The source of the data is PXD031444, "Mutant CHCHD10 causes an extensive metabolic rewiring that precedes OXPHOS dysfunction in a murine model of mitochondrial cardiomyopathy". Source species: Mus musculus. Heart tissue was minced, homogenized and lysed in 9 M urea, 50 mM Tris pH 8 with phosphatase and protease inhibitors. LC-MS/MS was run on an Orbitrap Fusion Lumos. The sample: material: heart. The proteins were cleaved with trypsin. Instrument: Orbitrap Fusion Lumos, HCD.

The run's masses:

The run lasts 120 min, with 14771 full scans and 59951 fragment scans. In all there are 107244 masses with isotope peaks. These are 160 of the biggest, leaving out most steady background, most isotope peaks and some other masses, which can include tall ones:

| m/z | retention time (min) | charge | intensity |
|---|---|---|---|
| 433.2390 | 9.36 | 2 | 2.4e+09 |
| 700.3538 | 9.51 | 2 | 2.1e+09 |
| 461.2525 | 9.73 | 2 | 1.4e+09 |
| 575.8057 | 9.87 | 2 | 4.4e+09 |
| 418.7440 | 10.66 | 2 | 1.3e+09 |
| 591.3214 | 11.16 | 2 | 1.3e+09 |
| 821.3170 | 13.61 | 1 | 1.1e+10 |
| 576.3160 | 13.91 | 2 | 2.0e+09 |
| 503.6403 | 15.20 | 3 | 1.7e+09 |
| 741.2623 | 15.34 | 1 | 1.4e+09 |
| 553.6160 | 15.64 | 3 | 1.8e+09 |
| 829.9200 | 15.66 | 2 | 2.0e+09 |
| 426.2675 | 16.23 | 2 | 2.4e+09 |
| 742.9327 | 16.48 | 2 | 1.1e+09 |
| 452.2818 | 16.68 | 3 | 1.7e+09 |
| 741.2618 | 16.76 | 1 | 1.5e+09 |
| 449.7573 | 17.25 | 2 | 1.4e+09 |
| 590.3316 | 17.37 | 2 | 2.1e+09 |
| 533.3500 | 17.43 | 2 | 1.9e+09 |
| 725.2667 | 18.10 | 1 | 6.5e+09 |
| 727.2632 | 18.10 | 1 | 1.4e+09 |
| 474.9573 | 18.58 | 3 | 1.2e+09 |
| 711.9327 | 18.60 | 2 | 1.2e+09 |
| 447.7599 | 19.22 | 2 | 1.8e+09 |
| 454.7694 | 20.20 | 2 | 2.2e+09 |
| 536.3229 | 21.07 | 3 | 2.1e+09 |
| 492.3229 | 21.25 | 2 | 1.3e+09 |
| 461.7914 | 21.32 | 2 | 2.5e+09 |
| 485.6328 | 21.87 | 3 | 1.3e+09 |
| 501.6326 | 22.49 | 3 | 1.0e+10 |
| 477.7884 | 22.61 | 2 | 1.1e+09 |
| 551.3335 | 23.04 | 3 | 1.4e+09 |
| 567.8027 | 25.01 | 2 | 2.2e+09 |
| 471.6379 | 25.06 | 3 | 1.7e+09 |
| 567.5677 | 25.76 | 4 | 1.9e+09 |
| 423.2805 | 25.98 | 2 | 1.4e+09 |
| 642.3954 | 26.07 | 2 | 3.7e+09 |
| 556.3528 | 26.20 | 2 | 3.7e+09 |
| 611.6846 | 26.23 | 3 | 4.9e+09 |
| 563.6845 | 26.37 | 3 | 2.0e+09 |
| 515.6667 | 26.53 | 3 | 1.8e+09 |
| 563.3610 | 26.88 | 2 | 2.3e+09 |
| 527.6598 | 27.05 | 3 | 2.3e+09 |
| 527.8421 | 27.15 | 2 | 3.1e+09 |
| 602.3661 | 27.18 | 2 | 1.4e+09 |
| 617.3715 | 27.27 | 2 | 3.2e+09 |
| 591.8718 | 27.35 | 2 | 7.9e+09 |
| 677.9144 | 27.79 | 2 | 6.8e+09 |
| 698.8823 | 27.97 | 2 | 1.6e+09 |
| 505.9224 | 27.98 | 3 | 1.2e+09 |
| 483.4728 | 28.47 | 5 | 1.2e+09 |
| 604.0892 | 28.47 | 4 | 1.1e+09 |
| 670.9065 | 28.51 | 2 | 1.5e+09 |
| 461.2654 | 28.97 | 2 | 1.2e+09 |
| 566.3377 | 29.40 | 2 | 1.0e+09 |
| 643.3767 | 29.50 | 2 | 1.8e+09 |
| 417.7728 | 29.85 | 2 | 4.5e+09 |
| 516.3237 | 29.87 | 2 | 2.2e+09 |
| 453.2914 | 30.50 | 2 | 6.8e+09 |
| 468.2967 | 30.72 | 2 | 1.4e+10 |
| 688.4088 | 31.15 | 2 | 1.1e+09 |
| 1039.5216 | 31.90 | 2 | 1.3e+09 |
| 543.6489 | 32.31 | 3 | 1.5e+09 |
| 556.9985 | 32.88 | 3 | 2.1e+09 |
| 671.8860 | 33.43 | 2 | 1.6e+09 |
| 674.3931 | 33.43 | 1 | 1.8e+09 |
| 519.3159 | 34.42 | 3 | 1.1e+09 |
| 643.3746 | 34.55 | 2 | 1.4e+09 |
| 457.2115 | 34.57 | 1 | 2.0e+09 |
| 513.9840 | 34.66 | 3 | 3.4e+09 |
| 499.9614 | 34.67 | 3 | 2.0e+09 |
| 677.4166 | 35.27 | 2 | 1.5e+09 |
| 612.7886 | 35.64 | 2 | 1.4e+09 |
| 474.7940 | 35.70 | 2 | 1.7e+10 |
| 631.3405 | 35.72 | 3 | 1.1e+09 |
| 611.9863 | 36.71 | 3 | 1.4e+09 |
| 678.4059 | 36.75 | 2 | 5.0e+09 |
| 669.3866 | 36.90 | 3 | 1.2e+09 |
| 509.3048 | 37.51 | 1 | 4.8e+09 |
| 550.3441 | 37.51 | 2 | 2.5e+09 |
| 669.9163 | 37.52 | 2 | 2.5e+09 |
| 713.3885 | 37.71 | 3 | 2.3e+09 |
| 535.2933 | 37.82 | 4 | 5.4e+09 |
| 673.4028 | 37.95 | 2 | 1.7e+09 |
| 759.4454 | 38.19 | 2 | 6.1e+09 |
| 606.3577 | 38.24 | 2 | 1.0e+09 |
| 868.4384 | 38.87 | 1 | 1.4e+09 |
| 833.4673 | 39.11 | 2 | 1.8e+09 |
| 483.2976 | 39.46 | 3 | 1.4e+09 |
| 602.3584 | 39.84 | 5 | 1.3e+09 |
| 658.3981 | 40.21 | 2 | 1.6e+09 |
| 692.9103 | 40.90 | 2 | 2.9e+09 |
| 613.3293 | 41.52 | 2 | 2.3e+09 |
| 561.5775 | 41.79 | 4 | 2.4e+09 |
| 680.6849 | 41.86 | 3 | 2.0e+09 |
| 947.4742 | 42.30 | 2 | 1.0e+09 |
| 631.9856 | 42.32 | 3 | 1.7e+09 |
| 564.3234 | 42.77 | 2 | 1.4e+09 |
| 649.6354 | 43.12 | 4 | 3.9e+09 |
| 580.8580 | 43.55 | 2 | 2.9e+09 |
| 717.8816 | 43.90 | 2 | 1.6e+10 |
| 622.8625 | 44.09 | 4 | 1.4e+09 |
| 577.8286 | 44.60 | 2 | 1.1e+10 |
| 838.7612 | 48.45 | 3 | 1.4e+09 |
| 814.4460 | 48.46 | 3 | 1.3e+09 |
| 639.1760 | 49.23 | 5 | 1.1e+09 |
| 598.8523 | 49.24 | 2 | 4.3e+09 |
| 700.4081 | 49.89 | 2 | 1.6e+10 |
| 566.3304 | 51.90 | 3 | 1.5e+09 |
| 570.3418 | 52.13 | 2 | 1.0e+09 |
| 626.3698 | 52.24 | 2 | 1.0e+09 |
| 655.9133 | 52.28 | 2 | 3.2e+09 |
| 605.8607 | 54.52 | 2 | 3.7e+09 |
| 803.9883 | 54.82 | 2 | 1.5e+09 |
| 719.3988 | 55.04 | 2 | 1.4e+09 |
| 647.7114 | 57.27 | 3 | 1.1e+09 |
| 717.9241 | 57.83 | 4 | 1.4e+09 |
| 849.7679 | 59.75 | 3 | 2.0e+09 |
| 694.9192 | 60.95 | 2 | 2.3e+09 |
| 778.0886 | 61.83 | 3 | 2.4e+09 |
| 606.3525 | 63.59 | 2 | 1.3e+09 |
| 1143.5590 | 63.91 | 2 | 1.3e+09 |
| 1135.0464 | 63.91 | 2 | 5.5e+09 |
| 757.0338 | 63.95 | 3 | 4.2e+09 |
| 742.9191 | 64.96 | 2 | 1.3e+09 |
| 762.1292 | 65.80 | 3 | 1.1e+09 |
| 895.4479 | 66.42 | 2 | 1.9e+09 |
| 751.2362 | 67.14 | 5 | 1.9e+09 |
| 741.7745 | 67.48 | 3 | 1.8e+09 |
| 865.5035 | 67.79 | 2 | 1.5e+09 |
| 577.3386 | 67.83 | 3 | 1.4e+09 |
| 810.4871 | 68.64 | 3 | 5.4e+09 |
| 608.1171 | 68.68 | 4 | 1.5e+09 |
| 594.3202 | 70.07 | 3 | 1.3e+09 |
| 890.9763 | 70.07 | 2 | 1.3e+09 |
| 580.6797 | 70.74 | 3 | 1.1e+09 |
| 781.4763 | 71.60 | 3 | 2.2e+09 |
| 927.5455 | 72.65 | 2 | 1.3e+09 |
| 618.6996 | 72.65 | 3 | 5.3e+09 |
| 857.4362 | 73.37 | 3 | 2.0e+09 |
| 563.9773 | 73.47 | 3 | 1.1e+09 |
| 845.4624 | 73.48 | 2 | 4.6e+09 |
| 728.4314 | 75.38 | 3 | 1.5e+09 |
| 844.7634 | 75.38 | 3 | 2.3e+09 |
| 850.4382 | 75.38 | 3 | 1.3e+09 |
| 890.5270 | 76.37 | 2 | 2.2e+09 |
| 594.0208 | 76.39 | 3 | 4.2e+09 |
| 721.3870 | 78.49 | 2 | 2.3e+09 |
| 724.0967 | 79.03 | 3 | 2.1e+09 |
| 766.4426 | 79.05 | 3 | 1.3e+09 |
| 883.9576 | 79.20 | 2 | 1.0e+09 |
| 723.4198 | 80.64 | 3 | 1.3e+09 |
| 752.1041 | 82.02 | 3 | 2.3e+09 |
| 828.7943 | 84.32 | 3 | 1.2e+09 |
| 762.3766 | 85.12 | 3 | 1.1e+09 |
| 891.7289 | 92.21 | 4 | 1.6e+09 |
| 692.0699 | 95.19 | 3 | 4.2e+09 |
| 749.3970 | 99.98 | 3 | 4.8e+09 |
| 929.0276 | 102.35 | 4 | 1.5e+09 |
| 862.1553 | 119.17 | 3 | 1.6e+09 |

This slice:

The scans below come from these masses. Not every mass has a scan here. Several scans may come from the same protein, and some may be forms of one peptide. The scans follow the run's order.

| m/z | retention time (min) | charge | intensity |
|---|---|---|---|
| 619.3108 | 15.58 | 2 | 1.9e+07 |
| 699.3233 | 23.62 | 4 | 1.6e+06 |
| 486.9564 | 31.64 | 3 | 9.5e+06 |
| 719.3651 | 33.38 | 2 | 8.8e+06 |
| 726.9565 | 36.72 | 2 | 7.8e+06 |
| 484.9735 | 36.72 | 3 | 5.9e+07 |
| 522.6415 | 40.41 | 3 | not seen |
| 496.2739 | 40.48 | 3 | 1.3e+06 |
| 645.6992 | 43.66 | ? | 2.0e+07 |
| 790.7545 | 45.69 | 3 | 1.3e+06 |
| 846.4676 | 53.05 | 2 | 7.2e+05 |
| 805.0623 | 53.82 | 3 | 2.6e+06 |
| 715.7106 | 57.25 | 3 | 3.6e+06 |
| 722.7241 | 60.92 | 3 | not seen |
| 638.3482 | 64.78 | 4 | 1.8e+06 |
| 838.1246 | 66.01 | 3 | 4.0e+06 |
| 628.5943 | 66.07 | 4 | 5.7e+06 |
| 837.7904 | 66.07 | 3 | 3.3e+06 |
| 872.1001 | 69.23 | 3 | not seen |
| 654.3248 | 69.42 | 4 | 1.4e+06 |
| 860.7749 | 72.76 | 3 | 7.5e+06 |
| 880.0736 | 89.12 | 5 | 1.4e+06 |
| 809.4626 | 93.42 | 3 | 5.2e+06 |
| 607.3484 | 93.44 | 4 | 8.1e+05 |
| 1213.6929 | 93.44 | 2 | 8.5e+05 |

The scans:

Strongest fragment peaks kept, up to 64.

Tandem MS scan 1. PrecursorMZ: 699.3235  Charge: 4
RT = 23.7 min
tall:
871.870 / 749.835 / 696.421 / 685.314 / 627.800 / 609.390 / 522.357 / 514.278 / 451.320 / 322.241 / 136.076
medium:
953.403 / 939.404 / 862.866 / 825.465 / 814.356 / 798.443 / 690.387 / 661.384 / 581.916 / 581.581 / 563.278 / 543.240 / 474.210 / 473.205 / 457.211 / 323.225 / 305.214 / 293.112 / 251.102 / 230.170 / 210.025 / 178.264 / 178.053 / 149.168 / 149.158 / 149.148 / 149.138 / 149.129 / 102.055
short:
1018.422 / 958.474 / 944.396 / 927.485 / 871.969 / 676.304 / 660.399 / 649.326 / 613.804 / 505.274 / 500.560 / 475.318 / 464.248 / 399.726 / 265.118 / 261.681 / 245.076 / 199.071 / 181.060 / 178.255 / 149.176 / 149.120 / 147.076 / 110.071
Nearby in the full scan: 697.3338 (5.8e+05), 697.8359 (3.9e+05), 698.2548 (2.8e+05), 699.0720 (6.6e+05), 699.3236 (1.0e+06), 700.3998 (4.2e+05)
Ion assignments:
mz,ion
451.320,y1+
522.357,y2+
261.681,y2++
609.390,y3+
696.421,y4+
825.465,y5+
475.318,b2+
661.384,b4+
798.443,b5+
399.726,b5++
927.485,b6+
464.248,b6++
102.055,immonium E
110.071,immonium H
136.076,immonium Y
305.214,whole tag
Likeliest peptide: [TMTpro]-GLGEHEM[Oxidation]DEDEEDYESSAK[TMTpro]
Confidence: highly likely
From: Leucyl-cystinyl aminopeptidase (Lnpep, Q8C129)

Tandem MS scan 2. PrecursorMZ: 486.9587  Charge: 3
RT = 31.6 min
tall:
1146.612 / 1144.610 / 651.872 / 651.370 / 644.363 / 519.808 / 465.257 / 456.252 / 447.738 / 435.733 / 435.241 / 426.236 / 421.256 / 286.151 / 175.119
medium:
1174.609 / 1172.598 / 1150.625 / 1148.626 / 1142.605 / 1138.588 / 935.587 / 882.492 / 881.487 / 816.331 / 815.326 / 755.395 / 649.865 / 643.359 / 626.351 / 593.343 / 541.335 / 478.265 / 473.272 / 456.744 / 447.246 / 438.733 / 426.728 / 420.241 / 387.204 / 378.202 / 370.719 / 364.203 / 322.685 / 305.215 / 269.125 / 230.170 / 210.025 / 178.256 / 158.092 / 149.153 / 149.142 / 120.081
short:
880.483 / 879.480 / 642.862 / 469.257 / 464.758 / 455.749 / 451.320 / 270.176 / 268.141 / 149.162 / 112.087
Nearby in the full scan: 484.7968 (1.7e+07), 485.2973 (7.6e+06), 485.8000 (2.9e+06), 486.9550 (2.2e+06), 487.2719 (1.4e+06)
Ion assignments:
mz,ion
175.119,y1+
421.256,y3+
420.241,b1+
519.808,b4++
593.343,b5++
158.092,y1-NH3+
112.087,immonium R-NH3
120.081,immonium F
305.215,whole tag
Likeliest peptide: [TMTpro]-DK[TMTpro]ADFVR
Confidence: almost certain
From: Inhibitor of carbonic anhydrase (Inhca, Q9DBD0)

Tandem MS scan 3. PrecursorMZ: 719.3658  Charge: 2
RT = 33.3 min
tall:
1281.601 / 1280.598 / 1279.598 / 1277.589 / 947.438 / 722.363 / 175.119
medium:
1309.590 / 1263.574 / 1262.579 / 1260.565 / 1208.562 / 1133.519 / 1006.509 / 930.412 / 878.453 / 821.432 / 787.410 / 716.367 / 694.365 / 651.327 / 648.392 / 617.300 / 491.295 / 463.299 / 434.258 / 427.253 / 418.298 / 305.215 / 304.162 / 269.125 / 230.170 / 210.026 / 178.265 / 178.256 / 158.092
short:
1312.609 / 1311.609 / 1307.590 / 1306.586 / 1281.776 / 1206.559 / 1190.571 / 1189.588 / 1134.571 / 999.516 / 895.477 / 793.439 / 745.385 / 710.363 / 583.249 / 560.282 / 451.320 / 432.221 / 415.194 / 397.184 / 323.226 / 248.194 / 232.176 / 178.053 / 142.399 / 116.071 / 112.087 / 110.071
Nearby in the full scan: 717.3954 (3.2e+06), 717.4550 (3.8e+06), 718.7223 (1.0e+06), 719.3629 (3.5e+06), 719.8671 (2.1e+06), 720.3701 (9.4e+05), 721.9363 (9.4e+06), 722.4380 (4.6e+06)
Ion assignments:
mz,ion
175.119,y1+
304.162,y2+
432.221,y3+
560.282,y4+
617.300,y5+
716.367,y6+
787.410,y7+
947.438,y8+
491.295,b1+
651.327,b2+
722.363,b3+
821.432,b4+
878.453,b5+
1006.509,b6+
1134.571,b7+
158.092,y1-NH3+
415.194,y3-NH3+
930.412,y8-NH3+
463.299,a1+
694.365,a3+
793.439,a4+
710.363,precursor-H2O++
112.087,immonium R-NH3
305.215,whole tag
Likeliest peptide: [TMTpro]-WC[Carbamidomethyl]AVGQQER
Confidence: almost certain
From: Inhibitor of carbonic anhydrase (Inhca, Q9DBD0)

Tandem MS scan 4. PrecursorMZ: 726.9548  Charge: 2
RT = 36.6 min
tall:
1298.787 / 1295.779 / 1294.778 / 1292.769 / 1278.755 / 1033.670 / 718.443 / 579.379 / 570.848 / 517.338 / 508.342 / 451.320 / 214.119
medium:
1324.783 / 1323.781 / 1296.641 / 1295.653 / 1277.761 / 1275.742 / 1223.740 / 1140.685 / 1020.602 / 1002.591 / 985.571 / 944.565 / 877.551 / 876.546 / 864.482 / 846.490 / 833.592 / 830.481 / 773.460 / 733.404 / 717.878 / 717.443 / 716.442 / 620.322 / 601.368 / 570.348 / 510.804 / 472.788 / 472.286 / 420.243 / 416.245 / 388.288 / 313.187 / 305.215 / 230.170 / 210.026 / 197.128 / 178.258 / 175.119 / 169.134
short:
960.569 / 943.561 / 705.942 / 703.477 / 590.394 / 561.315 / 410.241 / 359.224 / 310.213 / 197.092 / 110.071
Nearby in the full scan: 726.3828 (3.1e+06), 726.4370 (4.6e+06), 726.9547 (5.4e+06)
Ion assignments:
mz,ion
451.320,y1+
833.592,y4+
1033.670,y6+
517.338,y6++
420.243,b1+
620.322,b3+
733.404,b4+
846.490,b5+
1002.591,b6+
590.394,y2-NH3+
703.477,y3-NH3+
985.571,b6-NH3+
718.443,precursor-NH3++
305.215,whole tag
Likeliest peptide: [TMTpro]-DAEILRK[TMTpro]
Confidence: almost certain
From: Annexin A7 (Anxa7, Q07076)

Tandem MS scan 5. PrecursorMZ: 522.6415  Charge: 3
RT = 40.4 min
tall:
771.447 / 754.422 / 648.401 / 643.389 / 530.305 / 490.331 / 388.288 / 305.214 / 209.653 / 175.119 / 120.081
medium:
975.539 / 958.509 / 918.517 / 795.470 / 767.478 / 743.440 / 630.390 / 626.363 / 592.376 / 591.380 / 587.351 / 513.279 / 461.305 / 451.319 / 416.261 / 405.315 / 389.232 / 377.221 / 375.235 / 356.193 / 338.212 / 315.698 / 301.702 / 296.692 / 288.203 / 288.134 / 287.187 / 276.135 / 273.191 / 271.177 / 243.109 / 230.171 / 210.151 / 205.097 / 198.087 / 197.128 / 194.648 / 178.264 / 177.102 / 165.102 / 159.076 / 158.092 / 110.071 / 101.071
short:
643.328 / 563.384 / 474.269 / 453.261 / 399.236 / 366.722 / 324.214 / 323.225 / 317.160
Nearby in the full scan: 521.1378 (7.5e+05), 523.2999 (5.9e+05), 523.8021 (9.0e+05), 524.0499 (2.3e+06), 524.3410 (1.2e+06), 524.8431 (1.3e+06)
Ion assignments:
mz,ion
175.119,y1+
288.203,y2+
416.261,y3+
530.305,y4+
643.389,y5+
771.447,y6+
918.517,y7+
975.539,y8+
490.331,b2+
591.380,b3+
648.401,b4+
795.470,b5+
158.092,y1-NH3+
271.177,y2-NH3+
399.236,y3-NH3+
513.279,y4-NH3+
626.363,y5-NH3+
754.422,y6-NH3+
958.509,y8-NH3+
287.187,b3-H2O++
630.390,b4-H2O+
315.698,b4-H2O++
389.232,b5-H2O++
453.261,b6-H2O++
405.315,a1+
563.384,a3+
767.478,a5+
159.076,int. GT
177.102,int. GF-CO
205.097,int. GF
243.109,int. NQ
276.135,int. FQ
356.193,int. QLN
101.071,immonium Q
120.081,immonium F
305.214,whole tag
Likeliest peptide: K[TMTpro]GTGFQLNQLR
Confidence: more likely than not
Lower-ranked matches: [TMTpro]-KGTGFQLNQLR, less likely
Positional isomers that this scan does not fully resolve.
From: Inhibitor of carbonic anhydrase (Inhca, Q9DBD0)

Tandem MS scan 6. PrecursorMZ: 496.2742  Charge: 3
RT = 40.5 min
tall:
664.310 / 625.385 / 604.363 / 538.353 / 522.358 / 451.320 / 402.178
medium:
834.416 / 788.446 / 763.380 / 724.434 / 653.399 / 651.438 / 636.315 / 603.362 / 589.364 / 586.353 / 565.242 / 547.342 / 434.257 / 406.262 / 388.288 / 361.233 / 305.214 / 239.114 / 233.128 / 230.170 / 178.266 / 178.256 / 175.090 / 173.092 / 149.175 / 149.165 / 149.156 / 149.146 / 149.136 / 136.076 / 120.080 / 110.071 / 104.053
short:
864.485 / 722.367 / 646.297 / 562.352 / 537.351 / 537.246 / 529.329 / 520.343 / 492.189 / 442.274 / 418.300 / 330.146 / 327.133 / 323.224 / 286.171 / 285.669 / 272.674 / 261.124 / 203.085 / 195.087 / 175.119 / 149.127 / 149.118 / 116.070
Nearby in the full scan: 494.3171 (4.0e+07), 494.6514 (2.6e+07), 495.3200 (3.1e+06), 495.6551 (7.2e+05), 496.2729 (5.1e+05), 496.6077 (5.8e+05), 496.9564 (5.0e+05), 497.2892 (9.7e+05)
Ion assignments:
mz,ion
451.320,y1+
522.358,y2+
653.399,y3+
724.434,y4+
239.114,b2+
402.178,b3+
565.242,b4+
664.310,b5+
763.380,b6+
834.416,b7+
646.297,b5-H2O+
537.246,a4+
636.315,a5+
104.053,immonium M
110.071,immonium H
136.076,immonium Y
305.214,whole tag
Likeliest peptide: THYYVVAMAK[TMTpro]
Confidence: almost certain
From: Inhibitor of carbonic anhydrase (Inhca, Q9DBD0)

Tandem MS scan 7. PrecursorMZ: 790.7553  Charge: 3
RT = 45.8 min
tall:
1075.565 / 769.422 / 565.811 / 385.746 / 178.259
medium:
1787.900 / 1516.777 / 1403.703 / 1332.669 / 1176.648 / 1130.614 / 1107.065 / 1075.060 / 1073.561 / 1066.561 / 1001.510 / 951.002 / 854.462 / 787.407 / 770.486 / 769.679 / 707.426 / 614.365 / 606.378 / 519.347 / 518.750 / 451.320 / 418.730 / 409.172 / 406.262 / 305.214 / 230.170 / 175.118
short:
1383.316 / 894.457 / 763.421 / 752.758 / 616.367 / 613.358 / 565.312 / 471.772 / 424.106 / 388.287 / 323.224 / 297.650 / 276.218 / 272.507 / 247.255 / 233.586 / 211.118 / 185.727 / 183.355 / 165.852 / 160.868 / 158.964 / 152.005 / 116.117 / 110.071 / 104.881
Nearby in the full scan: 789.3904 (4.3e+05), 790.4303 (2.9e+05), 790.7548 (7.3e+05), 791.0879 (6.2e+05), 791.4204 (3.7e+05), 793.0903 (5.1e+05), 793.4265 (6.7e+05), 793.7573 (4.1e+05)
Ion assignments:
mz,ion
451.320,y1+
770.486,y3+
385.746,y3++
471.772,y5++
1130.614,y7+
565.811,y7++
1332.669,y9+
1403.703,y10+
406.262,b1+
519.347,b2+
606.378,b3+
707.426,b4+
854.462,b5+
1787.900,y14-CH4SO+
1176.648,b9-CH4SO+
769.422,precursor-CH4SO+++
305.214,whole tag
Likeliest peptide: [TMTpro]-TLSTM[Oxidation]IASDTSGDYRK[TMTpro]
Confidence: almost certain
From: Annexin A7 (Anxa7, Q07076)

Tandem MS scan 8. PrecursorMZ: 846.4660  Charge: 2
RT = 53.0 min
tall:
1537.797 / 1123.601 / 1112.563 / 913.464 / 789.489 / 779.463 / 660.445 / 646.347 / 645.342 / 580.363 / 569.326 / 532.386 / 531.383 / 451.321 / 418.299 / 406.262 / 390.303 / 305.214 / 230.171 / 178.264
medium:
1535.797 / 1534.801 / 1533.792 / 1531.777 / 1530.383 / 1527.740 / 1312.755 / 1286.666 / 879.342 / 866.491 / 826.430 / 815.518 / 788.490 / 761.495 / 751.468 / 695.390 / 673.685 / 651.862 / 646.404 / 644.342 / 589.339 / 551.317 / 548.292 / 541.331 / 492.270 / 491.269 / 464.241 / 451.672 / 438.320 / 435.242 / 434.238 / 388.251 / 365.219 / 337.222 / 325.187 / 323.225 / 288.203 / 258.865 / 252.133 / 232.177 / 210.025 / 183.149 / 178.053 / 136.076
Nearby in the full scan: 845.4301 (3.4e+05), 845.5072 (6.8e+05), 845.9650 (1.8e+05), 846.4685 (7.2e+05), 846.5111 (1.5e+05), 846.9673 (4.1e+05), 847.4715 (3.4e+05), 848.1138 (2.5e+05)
Ion assignments:
mz,ion
451.321,y1+
580.363,y2+
695.390,y3+
826.430,y4+
913.464,y5+
1123.601,y7+
1286.666,y8+
406.262,b1+
569.326,b2+
779.463,b4+
866.491,b5+
1112.563,b7+
551.317,b2-H2O+
541.331,a2+
751.468,a4+
136.076,immonium Y
305.214,whole tag
Likeliest peptide: [TMTpro]-TYPISMDEK[TMTpro]
Confidence: almost certain
From: Apolipoprotein C-II (Apoc2, Q05020)

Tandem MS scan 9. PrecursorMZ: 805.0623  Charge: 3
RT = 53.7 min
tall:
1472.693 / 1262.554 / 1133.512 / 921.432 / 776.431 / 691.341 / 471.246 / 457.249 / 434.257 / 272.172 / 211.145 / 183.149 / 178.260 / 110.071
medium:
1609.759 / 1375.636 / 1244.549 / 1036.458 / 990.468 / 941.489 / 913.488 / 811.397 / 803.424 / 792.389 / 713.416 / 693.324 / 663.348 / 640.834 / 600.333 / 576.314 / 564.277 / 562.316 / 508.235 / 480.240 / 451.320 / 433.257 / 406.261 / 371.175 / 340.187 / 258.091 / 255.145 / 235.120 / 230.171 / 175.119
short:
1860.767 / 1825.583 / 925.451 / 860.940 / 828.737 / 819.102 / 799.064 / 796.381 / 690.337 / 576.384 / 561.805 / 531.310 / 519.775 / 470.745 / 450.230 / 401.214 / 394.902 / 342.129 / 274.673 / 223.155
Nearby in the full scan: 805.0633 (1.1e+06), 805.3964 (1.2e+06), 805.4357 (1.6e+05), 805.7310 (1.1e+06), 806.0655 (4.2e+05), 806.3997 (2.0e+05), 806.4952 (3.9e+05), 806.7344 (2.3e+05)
Ion assignments:
mz,ion
175.119,y1+
272.172,y2+
401.214,y3+
564.277,y4+
693.324,y5+
792.389,y6+
921.432,y7+
1036.458,y8+
1133.512,y9+
1262.554,y10+
1375.636,y11+
1472.693,y12+
1609.759,y13+
990.468,y16++
434.257,b1+
531.310,b2+
691.341,b3+
941.489,b5+
471.246,b5++
519.775,b6++
576.314,b7++
640.834,b8++
811.397,b11++
925.451,b13++
255.145,y2-NH3+
1244.549,y10-H2O+
796.381,y13-H2O++
406.261,a1+
663.348,a3+
913.488,a5+
799.064,precursor-H2O+++
183.149,int. PL-CO
211.145,int. PL
235.120,int. HP
258.091,int. PC[Carbamidomethyl]
340.187,int. PLE
342.129,int. EPD
371.175,int. PC[Carbamidomethyl]L
508.235,int. PC[Carbamidomethyl]LH
110.071,immonium H
Likeliest peptide: [TMTpro]-EPC[Carbamidomethyl]LHPLEPDEVEYEPR
Confidence: almost certain
From: Leucyl-cystinyl aminopeptidase (Lnpep, Q8C129)

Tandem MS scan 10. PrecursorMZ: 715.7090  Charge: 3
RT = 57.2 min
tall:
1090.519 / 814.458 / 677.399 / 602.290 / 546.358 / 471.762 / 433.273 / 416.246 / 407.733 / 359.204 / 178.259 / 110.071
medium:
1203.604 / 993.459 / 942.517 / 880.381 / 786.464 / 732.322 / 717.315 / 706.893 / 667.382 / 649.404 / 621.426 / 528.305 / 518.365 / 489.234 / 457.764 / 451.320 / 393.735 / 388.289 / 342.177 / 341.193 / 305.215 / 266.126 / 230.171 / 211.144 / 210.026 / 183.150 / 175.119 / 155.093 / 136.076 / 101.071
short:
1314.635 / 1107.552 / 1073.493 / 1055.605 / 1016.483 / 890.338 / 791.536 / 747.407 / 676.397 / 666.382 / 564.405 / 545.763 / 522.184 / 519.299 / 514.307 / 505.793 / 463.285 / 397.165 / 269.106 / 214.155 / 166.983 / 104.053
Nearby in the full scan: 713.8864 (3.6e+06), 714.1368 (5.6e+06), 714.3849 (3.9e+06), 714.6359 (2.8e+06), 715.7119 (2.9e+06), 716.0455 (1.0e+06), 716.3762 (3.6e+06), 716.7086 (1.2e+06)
Ion assignments:
mz,ion
175.119,y1+
359.204,y3+
602.290,y5+
717.315,y6+
880.381,y7+
993.459,y8+
1090.519,y9+
545.763,y9++
1203.604,y10+
433.273,b1+
546.358,b2+
677.399,b3+
814.458,b4+
407.733,b4++
942.517,b5+
471.762,b5++
1055.605,b6+
528.305,b6++
341.193,y3-H2O+
342.177,y3-NH3+
1073.493,y9-NH3+
1314.635,y11-NH3+
519.299,b6-H2O++
518.365,a2+
649.404,a3+
786.464,a4+
183.150,int. LP-CO
211.144,int. LP
266.126,int. HQ
269.106,int. MH
397.165,int. MHQ
489.234,int. PIYD
522.184,int. YDQD
732.322,int. PIYDQD
101.071,immonium Q
104.053,immonium M
110.071,immonium H
136.076,immonium Y
305.215,whole tag
Likeliest peptide: [TMTpro]-QLMHQLPIYDQDPSR
Confidence: almost certain
From: LIM and cysteine-rich domains protein 1 (Lmcd1, Q8VEE1)

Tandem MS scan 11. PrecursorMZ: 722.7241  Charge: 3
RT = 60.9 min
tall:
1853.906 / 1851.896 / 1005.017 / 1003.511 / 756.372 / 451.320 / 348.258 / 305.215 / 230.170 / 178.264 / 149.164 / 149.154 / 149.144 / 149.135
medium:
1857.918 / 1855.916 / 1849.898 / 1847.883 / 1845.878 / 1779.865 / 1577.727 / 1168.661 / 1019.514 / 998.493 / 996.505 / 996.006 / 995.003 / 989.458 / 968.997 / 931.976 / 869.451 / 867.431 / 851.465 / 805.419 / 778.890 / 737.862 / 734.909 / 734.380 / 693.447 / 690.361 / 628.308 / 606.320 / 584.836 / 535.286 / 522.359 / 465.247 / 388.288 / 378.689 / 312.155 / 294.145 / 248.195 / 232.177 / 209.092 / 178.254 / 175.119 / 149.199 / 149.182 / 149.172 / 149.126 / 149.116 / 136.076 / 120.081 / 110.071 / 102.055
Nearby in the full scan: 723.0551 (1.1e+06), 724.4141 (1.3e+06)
Ion assignments:
mz,ion
451.320,y1+
693.447,y3+
1168.661,y7+
584.836,y7++
851.465,y11++
465.247,b1+
628.308,b2+
756.372,b3+
869.451,b4+
998.493,b5+
102.055,immonium E
120.081,immonium F
136.076,immonium Y
305.215,whole tag
Likeliest peptide: [TMTpro]-C[Carbamidomethyl]YQLEFGRDLEK[TMTpro]
Confidence: almost certain
From: Annexin A7 (Anxa7, Q07076)

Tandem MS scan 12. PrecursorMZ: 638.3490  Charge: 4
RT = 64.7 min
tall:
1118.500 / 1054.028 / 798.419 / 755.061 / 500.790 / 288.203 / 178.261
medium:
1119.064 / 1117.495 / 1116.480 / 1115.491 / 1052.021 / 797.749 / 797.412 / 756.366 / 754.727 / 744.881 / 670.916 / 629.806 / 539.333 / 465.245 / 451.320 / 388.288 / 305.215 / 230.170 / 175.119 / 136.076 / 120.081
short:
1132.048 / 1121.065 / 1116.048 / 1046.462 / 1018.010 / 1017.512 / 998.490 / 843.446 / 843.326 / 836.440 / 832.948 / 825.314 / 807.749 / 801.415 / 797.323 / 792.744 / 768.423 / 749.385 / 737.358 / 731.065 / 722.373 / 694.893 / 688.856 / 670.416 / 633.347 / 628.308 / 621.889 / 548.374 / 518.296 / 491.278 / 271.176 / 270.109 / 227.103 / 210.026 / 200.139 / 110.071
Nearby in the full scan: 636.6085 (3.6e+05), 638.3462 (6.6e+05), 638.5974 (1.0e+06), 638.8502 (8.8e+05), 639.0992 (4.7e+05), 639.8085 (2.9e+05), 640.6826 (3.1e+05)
Against scan 11, the neutral mass is about 384.22 Da heavier. Shared peaks include scan 11's b1+, b2+, b3+ and b5+.
Ion assignments:
mz,ion
175.119,y1+
288.203,y2+
539.333,y6++
518.296,y10+++
465.245,b1+
628.308,b2+
756.366,b3+
998.490,b5+
737.358,b9++
755.061,b13+++
271.176,y2-NH3+
694.893,y9-NH3++
768.423,y10-NH3++
832.948,y11-NH3++
120.081,immonium F
136.076,immonium Y
305.215,whole tag
Likeliest peptide: [TMTpro]-C[Carbamidomethyl]YQLEFGRDLEK[TMTpro]DIR
Confidence: almost certain
From: Annexin A7 (Anxa7, Q07076)

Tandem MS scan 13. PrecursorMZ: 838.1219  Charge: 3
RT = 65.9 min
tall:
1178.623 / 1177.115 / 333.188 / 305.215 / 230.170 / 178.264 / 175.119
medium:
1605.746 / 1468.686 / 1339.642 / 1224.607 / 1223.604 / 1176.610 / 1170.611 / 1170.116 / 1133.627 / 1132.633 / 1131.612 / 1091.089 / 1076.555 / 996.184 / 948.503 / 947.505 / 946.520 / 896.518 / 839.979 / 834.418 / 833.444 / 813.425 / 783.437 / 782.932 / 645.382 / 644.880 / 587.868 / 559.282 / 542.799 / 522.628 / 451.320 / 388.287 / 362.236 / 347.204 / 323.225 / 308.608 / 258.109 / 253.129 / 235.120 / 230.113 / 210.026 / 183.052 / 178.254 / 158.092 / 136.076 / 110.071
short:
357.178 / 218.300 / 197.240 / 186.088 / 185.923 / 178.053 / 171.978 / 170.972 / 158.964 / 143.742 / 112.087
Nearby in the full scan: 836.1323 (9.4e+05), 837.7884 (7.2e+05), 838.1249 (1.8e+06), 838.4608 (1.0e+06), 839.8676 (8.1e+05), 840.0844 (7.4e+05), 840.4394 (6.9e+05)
Ion assignments:
mz,ion
175.119,y1+
333.188,y3+
834.418,y7+
947.505,y8+
1076.555,y9+
1223.604,y10+
362.236,b1+
644.880,b6++
782.932,b8++
158.092,y1-NH3+
110.071,immonium H
112.087,immonium R-NH3
305.215,whole tag
645.382,b6++ isotope
783.437,b8++ isotope
948.503,y8+ isotope
1224.607,y10+ isotope
Likeliest peptide: [TMTpro]-GLK[TMTpro]HEDFELLC[Carbamidomethyl]LDGTR selected as M+1
Confidence: highly likely
From: Inhibitor of carbonic anhydrase (Inhca, Q9DBD0)

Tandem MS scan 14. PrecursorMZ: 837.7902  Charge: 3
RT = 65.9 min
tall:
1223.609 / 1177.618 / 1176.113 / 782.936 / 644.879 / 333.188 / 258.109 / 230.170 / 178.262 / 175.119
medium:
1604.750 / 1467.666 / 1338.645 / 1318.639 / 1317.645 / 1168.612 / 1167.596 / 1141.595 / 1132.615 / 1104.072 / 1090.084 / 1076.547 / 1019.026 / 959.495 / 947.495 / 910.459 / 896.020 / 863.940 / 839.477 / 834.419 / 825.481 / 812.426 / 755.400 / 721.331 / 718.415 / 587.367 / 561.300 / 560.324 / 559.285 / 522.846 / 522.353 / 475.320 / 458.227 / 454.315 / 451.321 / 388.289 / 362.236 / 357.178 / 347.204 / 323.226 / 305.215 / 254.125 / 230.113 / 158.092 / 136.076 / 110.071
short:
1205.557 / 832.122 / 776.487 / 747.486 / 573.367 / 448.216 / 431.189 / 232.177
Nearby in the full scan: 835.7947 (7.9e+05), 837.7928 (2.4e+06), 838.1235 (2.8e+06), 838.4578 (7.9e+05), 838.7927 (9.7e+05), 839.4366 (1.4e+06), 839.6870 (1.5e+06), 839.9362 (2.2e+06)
Ion assignments:
mz,ion
175.119,y1+
333.188,y3+
448.216,y4+
561.300,y5+
721.331,y6+
834.419,y7+
947.495,y8+
1076.547,y9+
1223.609,y10+
1338.645,y11+
1604.750,y13+
1019.026,y14++
362.236,b1+
475.320,b2+
454.315,b3++
522.846,b4++
587.367,b5++
644.879,b6++
718.415,b7++
782.936,b8++
839.477,b9++
896.020,b10++
1090.084,b13++
158.092,y1-NH3+
431.189,y4-NH3+
832.122,precursor-NH3+++
110.071,immonium H
305.215,whole tag
Likeliest peptide: [TMTpro]-GLK[TMTpro]HEDFELLC[Carbamidomethyl]LDGTR
Confidence: almost certain
From: Inhibitor of carbonic anhydrase (Inhca, Q9DBD0)

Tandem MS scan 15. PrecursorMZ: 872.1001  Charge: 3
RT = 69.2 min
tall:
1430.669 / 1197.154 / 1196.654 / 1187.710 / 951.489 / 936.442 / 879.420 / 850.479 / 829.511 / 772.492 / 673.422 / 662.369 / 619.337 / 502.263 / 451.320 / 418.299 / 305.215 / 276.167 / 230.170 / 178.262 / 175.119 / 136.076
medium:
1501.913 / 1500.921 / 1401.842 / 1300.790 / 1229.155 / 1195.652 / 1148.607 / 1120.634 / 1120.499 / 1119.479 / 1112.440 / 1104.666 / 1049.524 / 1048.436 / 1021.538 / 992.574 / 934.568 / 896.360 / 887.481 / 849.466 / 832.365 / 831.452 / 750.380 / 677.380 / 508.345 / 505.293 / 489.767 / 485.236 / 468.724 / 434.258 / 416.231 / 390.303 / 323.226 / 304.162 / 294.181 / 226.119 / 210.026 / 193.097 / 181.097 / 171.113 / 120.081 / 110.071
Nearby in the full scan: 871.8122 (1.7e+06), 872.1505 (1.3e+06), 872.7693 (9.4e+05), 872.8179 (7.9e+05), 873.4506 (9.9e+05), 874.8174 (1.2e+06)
Ion assignments:
mz,ion
451.320,y1+
508.345,y2+
951.489,y6+
434.258,b1+
677.380,b4+
849.466,b6+
831.452,b6-H2O+
120.081,immonium F
305.215,whole tag
Likeliest peptide: [TMTpro]-ETAAATFFSSSC[Carbamidomethyl]VPC[Carbamidomethyl]ADGK[TMTpro]
Confidence: highly likely
From: Inhibitor of carbonic anhydrase (Inhca, Q9DBD0)
Likely also present: [TMTpro]-EANMEGIVTIM[Oxidation]GLK[TMTpro]PETR, charge 3, m/z 871.81; its peaks: y1+ 175.119, y2+ 276.167, y4+ 502.263, b2+ 505.293, b3+ 619.337, b4+ 750.380, b5+ 879.420, y5+ 934.568, b6+ 936.442, b7+ 1049.524, y7+ 1104.666

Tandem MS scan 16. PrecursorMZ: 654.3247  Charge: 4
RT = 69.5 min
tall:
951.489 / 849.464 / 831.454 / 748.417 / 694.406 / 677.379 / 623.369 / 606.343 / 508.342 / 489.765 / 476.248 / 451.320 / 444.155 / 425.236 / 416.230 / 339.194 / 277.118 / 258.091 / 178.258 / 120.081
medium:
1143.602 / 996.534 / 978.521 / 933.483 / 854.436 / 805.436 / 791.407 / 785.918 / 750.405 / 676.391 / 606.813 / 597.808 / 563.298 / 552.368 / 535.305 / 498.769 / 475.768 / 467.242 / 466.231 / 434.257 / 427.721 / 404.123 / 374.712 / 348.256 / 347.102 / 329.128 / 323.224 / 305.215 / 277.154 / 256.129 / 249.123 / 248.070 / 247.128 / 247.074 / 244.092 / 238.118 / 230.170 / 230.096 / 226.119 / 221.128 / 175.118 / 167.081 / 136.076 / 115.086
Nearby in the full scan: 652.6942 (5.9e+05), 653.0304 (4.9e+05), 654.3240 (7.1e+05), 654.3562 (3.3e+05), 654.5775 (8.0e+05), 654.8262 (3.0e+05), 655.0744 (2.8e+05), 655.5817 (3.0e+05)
The same neutral mass as scan 15, at another charge and at about the same time. The peaks in common include scan 15's b1+, b4+, b6+, y1+, y2+ and y6+.
Ion assignments:
mz,ion
451.320,y1+
508.342,y2+
623.369,y3+
694.406,y4+
854.436,y5+
427.721,y5++
951.489,y6+
476.248,y6++
434.257,b1+
535.305,b2+
606.343,b3+
677.379,b4+
748.417,b5+
849.464,b6+
996.534,b7+
1143.602,b8+
676.391,y4-H2O+
339.194,y4-NH3++
933.483,y6-H2O+
467.242,y6-H2O++
831.454,b6-H2O+
978.521,b7-H2O+
221.128,int. TF-CO
230.096,int. PC[Carbamidomethyl]-CO
244.092,int. ADG
248.070,int. SC[Carbamidomethyl]
249.123,int. TF
258.091,int. PC[Carbamidomethyl]
329.128,int. PC[Carbamidomethyl]A
347.102,int. C[Carbamidomethyl]AD
404.123,int. C[Carbamidomethyl]ADG
444.155,int. PC[Carbamidomethyl]AD
120.081,immonium F
305.215,whole tag
Likeliest peptide: [TMTpro]-ETAAATFFSSSC[Carbamidomethyl]VPC[Carbamidomethyl]ADGK[TMTpro]
Confidence: almost certain
From: Inhibitor of carbonic anhydrase (Inhca, Q9DBD0)

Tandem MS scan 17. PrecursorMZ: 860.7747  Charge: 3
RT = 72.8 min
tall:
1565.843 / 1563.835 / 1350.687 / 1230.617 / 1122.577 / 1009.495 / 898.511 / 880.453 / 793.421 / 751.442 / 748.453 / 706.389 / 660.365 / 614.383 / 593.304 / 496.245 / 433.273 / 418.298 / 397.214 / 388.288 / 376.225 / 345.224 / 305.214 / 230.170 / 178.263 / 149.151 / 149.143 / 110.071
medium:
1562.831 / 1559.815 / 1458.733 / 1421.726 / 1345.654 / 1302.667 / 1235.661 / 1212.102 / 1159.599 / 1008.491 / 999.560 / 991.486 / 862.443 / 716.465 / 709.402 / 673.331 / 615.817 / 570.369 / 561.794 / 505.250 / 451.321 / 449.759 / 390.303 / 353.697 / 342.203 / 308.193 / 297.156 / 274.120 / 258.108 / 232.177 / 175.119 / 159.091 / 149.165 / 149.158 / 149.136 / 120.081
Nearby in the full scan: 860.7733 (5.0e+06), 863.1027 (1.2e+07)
Ion assignments:
mz,ion
614.383,y2+
751.442,y3+
376.225,y3++
898.511,y4+
449.759,y4++
999.560,y5+
1159.599,y6+
1230.617,y7+
615.817,y7++
1345.654,y8+
673.331,y8++
1458.733,y9+
433.273,b1+
593.304,b2+
706.389,b3+
793.421,b4+
880.453,b5+
1009.495,b6+
1122.577,b7+
1235.661,b8+
1350.687,b9+
1421.726,b10+
862.443,b5-H2O+
991.486,b6-H2O+
274.120,int. C[Carbamidomethyl]L
342.203,int. LLD
570.369,int. HK[TMTpro]
110.071,immonium H
120.081,immonium F
305.214,whole tag
Likeliest peptide: [TMTpro]-QC[Carbamidomethyl]LSSELLDAC[Carbamidomethyl]TFHK[TMTpro]Y
Confidence: almost certain
From: Inhibitor of carbonic anhydrase (Inhca, Q9DBD0)

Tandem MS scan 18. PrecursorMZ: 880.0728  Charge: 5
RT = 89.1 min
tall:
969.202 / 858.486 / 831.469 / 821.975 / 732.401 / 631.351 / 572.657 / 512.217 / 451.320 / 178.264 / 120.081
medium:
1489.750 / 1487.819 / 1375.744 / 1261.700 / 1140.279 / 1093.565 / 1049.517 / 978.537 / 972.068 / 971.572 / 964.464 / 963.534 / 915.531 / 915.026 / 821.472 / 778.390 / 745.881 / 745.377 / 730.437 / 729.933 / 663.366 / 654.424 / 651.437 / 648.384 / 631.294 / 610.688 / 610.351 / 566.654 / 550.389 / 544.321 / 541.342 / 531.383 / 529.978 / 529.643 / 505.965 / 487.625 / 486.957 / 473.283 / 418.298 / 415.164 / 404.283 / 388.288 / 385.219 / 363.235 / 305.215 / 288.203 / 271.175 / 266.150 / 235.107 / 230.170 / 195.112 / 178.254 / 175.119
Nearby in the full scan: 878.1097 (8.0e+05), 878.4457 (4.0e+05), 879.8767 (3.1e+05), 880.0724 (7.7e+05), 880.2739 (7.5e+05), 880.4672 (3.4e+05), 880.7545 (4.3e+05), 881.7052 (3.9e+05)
Ion assignments:
mz,ion
175.119,y1+
288.203,y2+
473.283,y4+
544.321,y5+
631.351,y6+
732.401,y7+
831.469,y8+
978.537,y9+
1093.565,y10+
1489.750,y14+
745.377,y14++
404.283,b1+
541.342,b2+
271.175,b2++
654.424,b3+
363.235,b4++
729.933,b8++
486.957,b8+++
505.965,b9+++
529.643,b10+++
858.486,b11++
572.657,b11+++
915.026,b12++
610.351,b12+++
971.572,b13++
969.202,b18+++
385.219,y3-NH3+
195.112,int. PP
266.150,int. PPA
415.164,int. PAMD
512.217,int. PPAMD
663.366,int. DK[TMTpro]D
778.390,int. DK[TMTpro]DD
120.081,immonium F
305.215,whole tag
529.978,b10+++ isotope
610.688,b12+++ isotope
730.437,b8++ isotope
745.881,y14++ isotope
915.531,b12++ isotope
972.068,b13++ isotope
Likeliest peptide: [TMTpro]-VHLAEK[TMTpro]GDGAELIWDK[TMTpro]DDPPAMDFVTSAANLR selected as M+2
Confidence: almost certain
From: SUMO-activating enzyme subunit 2 (Uba2, Q9Z1F9)

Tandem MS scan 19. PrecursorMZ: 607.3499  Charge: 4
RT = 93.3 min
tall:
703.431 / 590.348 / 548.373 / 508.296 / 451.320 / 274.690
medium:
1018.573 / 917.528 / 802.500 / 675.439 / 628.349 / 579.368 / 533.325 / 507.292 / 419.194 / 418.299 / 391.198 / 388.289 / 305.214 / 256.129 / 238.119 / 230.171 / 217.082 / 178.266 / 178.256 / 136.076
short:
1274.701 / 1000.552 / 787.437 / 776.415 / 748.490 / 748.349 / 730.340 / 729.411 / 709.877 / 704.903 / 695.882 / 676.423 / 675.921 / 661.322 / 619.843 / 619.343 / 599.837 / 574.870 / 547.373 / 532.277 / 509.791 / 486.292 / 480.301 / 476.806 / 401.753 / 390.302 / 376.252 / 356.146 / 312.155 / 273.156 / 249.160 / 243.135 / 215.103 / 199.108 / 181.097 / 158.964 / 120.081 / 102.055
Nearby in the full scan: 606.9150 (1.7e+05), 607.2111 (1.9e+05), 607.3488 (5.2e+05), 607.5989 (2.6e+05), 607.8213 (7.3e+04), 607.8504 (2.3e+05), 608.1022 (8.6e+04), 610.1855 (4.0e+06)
Ion assignments:
mz,ion
451.320,y1+
548.373,y2+
274.690,y2++
748.490,y4+
704.903,y10++
418.299,b1+
533.325,b2+
590.348,b3+
703.431,b4+
802.500,b5+
917.528,b6+
1018.573,b7+
390.302,a1+
675.439,a4+
181.097,int. TP-H2O
199.108,int. TP
215.103,int. VD
217.082,int. DT
238.119,int. PTG-H2O
243.135,int. IE
256.129,int. PTG
419.194,int. PTGY
532.277,int. PTGYI
661.322,int. PTGYIE
102.055,immonium E
136.076,immonium Y
305.214,whole tag
Likeliest peptide: [TMTpro]-LDGLVDTPTGYIESLPK[TMTpro]
Confidence: almost certain
From: Nucleosome assembly protein 1-like 1 (Nap1l1, P28656)

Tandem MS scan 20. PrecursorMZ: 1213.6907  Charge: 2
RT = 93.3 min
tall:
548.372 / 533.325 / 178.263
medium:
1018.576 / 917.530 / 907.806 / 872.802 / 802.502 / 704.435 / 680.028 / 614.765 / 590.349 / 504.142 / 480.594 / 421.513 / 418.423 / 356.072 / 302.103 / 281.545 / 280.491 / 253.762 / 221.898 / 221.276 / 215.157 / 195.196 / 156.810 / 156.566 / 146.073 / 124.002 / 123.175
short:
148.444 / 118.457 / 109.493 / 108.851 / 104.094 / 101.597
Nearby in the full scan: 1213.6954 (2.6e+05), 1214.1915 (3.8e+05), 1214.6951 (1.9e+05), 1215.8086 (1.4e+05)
Same neutral mass as scan 19, in a different charge state and at about the same time. Recurring here: scan 19's b2+, b3+, b5+, b6+, b7+ and y2+.
Ion assignments:
mz,ion
548.372,y2+
533.325,b2+
590.349,b3+
802.502,b5+
917.530,b6+
1018.576,b7+
Likeliest peptide: [TMTpro]-LDGLVDTPTGYIESLPK[TMTpro]
Confidence: highly likely
From: Nucleosome assembly protein 1-like 1 (Nap1l1, P28656)

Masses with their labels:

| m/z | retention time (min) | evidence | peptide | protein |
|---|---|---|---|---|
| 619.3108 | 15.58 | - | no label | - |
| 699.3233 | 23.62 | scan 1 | [TMTpro]-GLGEHEM[Oxidation]DEDEEDYESSAK[TMTpro] | Lnpep |
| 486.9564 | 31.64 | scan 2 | [TMTpro]-DK[TMTpro]ADFVR | Inhca |
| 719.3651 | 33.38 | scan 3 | [TMTpro]-WC[Carbamidomethyl]AVGQQER | Inhca |
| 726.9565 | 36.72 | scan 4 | [TMTpro]-DAEILRK[TMTpro] | Anxa7 |
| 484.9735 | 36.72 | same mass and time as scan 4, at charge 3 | [TMTpro]-DAEILRK[TMTpro] | Anxa7 |
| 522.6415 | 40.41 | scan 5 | K[TMTpro]GTGFQLNQLR (site uncertain) | Inhca |
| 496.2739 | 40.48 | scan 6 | THYYVVAMAK[TMTpro] | Inhca |
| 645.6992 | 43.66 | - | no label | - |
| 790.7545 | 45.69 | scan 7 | [TMTpro]-TLSTM[Oxidation]IASDTSGDYRK[TMTpro] | Anxa7 |
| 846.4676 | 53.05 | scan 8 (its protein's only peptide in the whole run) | [TMTpro]-TYPISMDEK[TMTpro] | Apoc2 (rests on one peptide) |
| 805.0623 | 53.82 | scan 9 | [TMTpro]-EPC[Carbamidomethyl]LHPLEPDEVEYEPR | Lnpep |
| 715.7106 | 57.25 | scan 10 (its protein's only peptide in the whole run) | [TMTpro]-QLMHQLPIYDQDPSR | Lmcd1 (rests on one peptide) |
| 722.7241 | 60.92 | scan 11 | [TMTpro]-C[Carbamidomethyl]YQLEFGRDLEK[TMTpro] | Anxa7 |
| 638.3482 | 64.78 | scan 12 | [TMTpro]-C[Carbamidomethyl]YQLEFGRDLEK[TMTpro]DIR | Anxa7 |
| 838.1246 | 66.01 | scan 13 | [TMTpro]-GLK[TMTpro]HEDFELLC[Carbamidomethyl]LDGTR selected as M+1 | Inhca |
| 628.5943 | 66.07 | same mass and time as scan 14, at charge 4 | [TMTpro]-GLK[TMTpro]HEDFELLC[Carbamidomethyl]LDGTR | Inhca |
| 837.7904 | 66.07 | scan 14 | [TMTpro]-GLK[TMTpro]HEDFELLC[Carbamidomethyl]LDGTR | Inhca |
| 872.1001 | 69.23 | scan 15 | [TMTpro]-ETAAATFFSSSC[Carbamidomethyl]VPC[Carbamidomethyl]ADGK[TMTpro] | Inhca |
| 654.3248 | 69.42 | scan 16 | [TMTpro]-ETAAATFFSSSC[Carbamidomethyl]VPC[Carbamidomethyl]ADGK[TMTpro] | Inhca |
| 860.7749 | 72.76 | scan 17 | [TMTpro]-QC[Carbamidomethyl]LSSELLDAC[Carbamidomethyl]TFHK[TMTpro]Y | Inhca |
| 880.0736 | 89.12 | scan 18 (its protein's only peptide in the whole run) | [TMTpro]-VHLAEK[TMTpro]GDGAELIWDK[TMTpro]DDPPAMDFVTSAANLR selected as M+2 | Uba2 (rests on one peptide) |
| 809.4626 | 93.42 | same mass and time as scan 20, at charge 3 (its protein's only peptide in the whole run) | [TMTpro]-LDGLVDTPTGYIESLPK[TMTpro] | Nap1l1 (rests on one peptide) |
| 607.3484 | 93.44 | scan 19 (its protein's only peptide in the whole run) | [TMTpro]-LDGLVDTPTGYIESLPK[TMTpro] | Nap1l1 (rests on one peptide) |
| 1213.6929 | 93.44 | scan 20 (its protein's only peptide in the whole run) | [TMTpro]-LDGLVDTPTGYIESLPK[TMTpro] | Nap1l1 (rests on one peptide) |

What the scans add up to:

- Scans 1 and 9: 2 peptides of Leucyl-cystinyl aminopeptidase (Lnpep, Q8C129). These scans cover residues 33-49 and 57-75 of its 1025 residues.
- Scans 2, 3, 5, 6, 13, 14, 15, 16 and 17: 7 peptides of Inhibitor of carbonic anhydrase (Inhca, Q9DBD0). These scans cover residues 112-132, 161-179, 357-365, 575-590, 614-620 and 685-700 of its 700 residues.
- Scans 4, 7, 11 and 12: 4 peptides of Annexin A7 (Anxa7, Q07076). These scans cover residues 165-171, 273-287 and 440-455 of its 463 residues.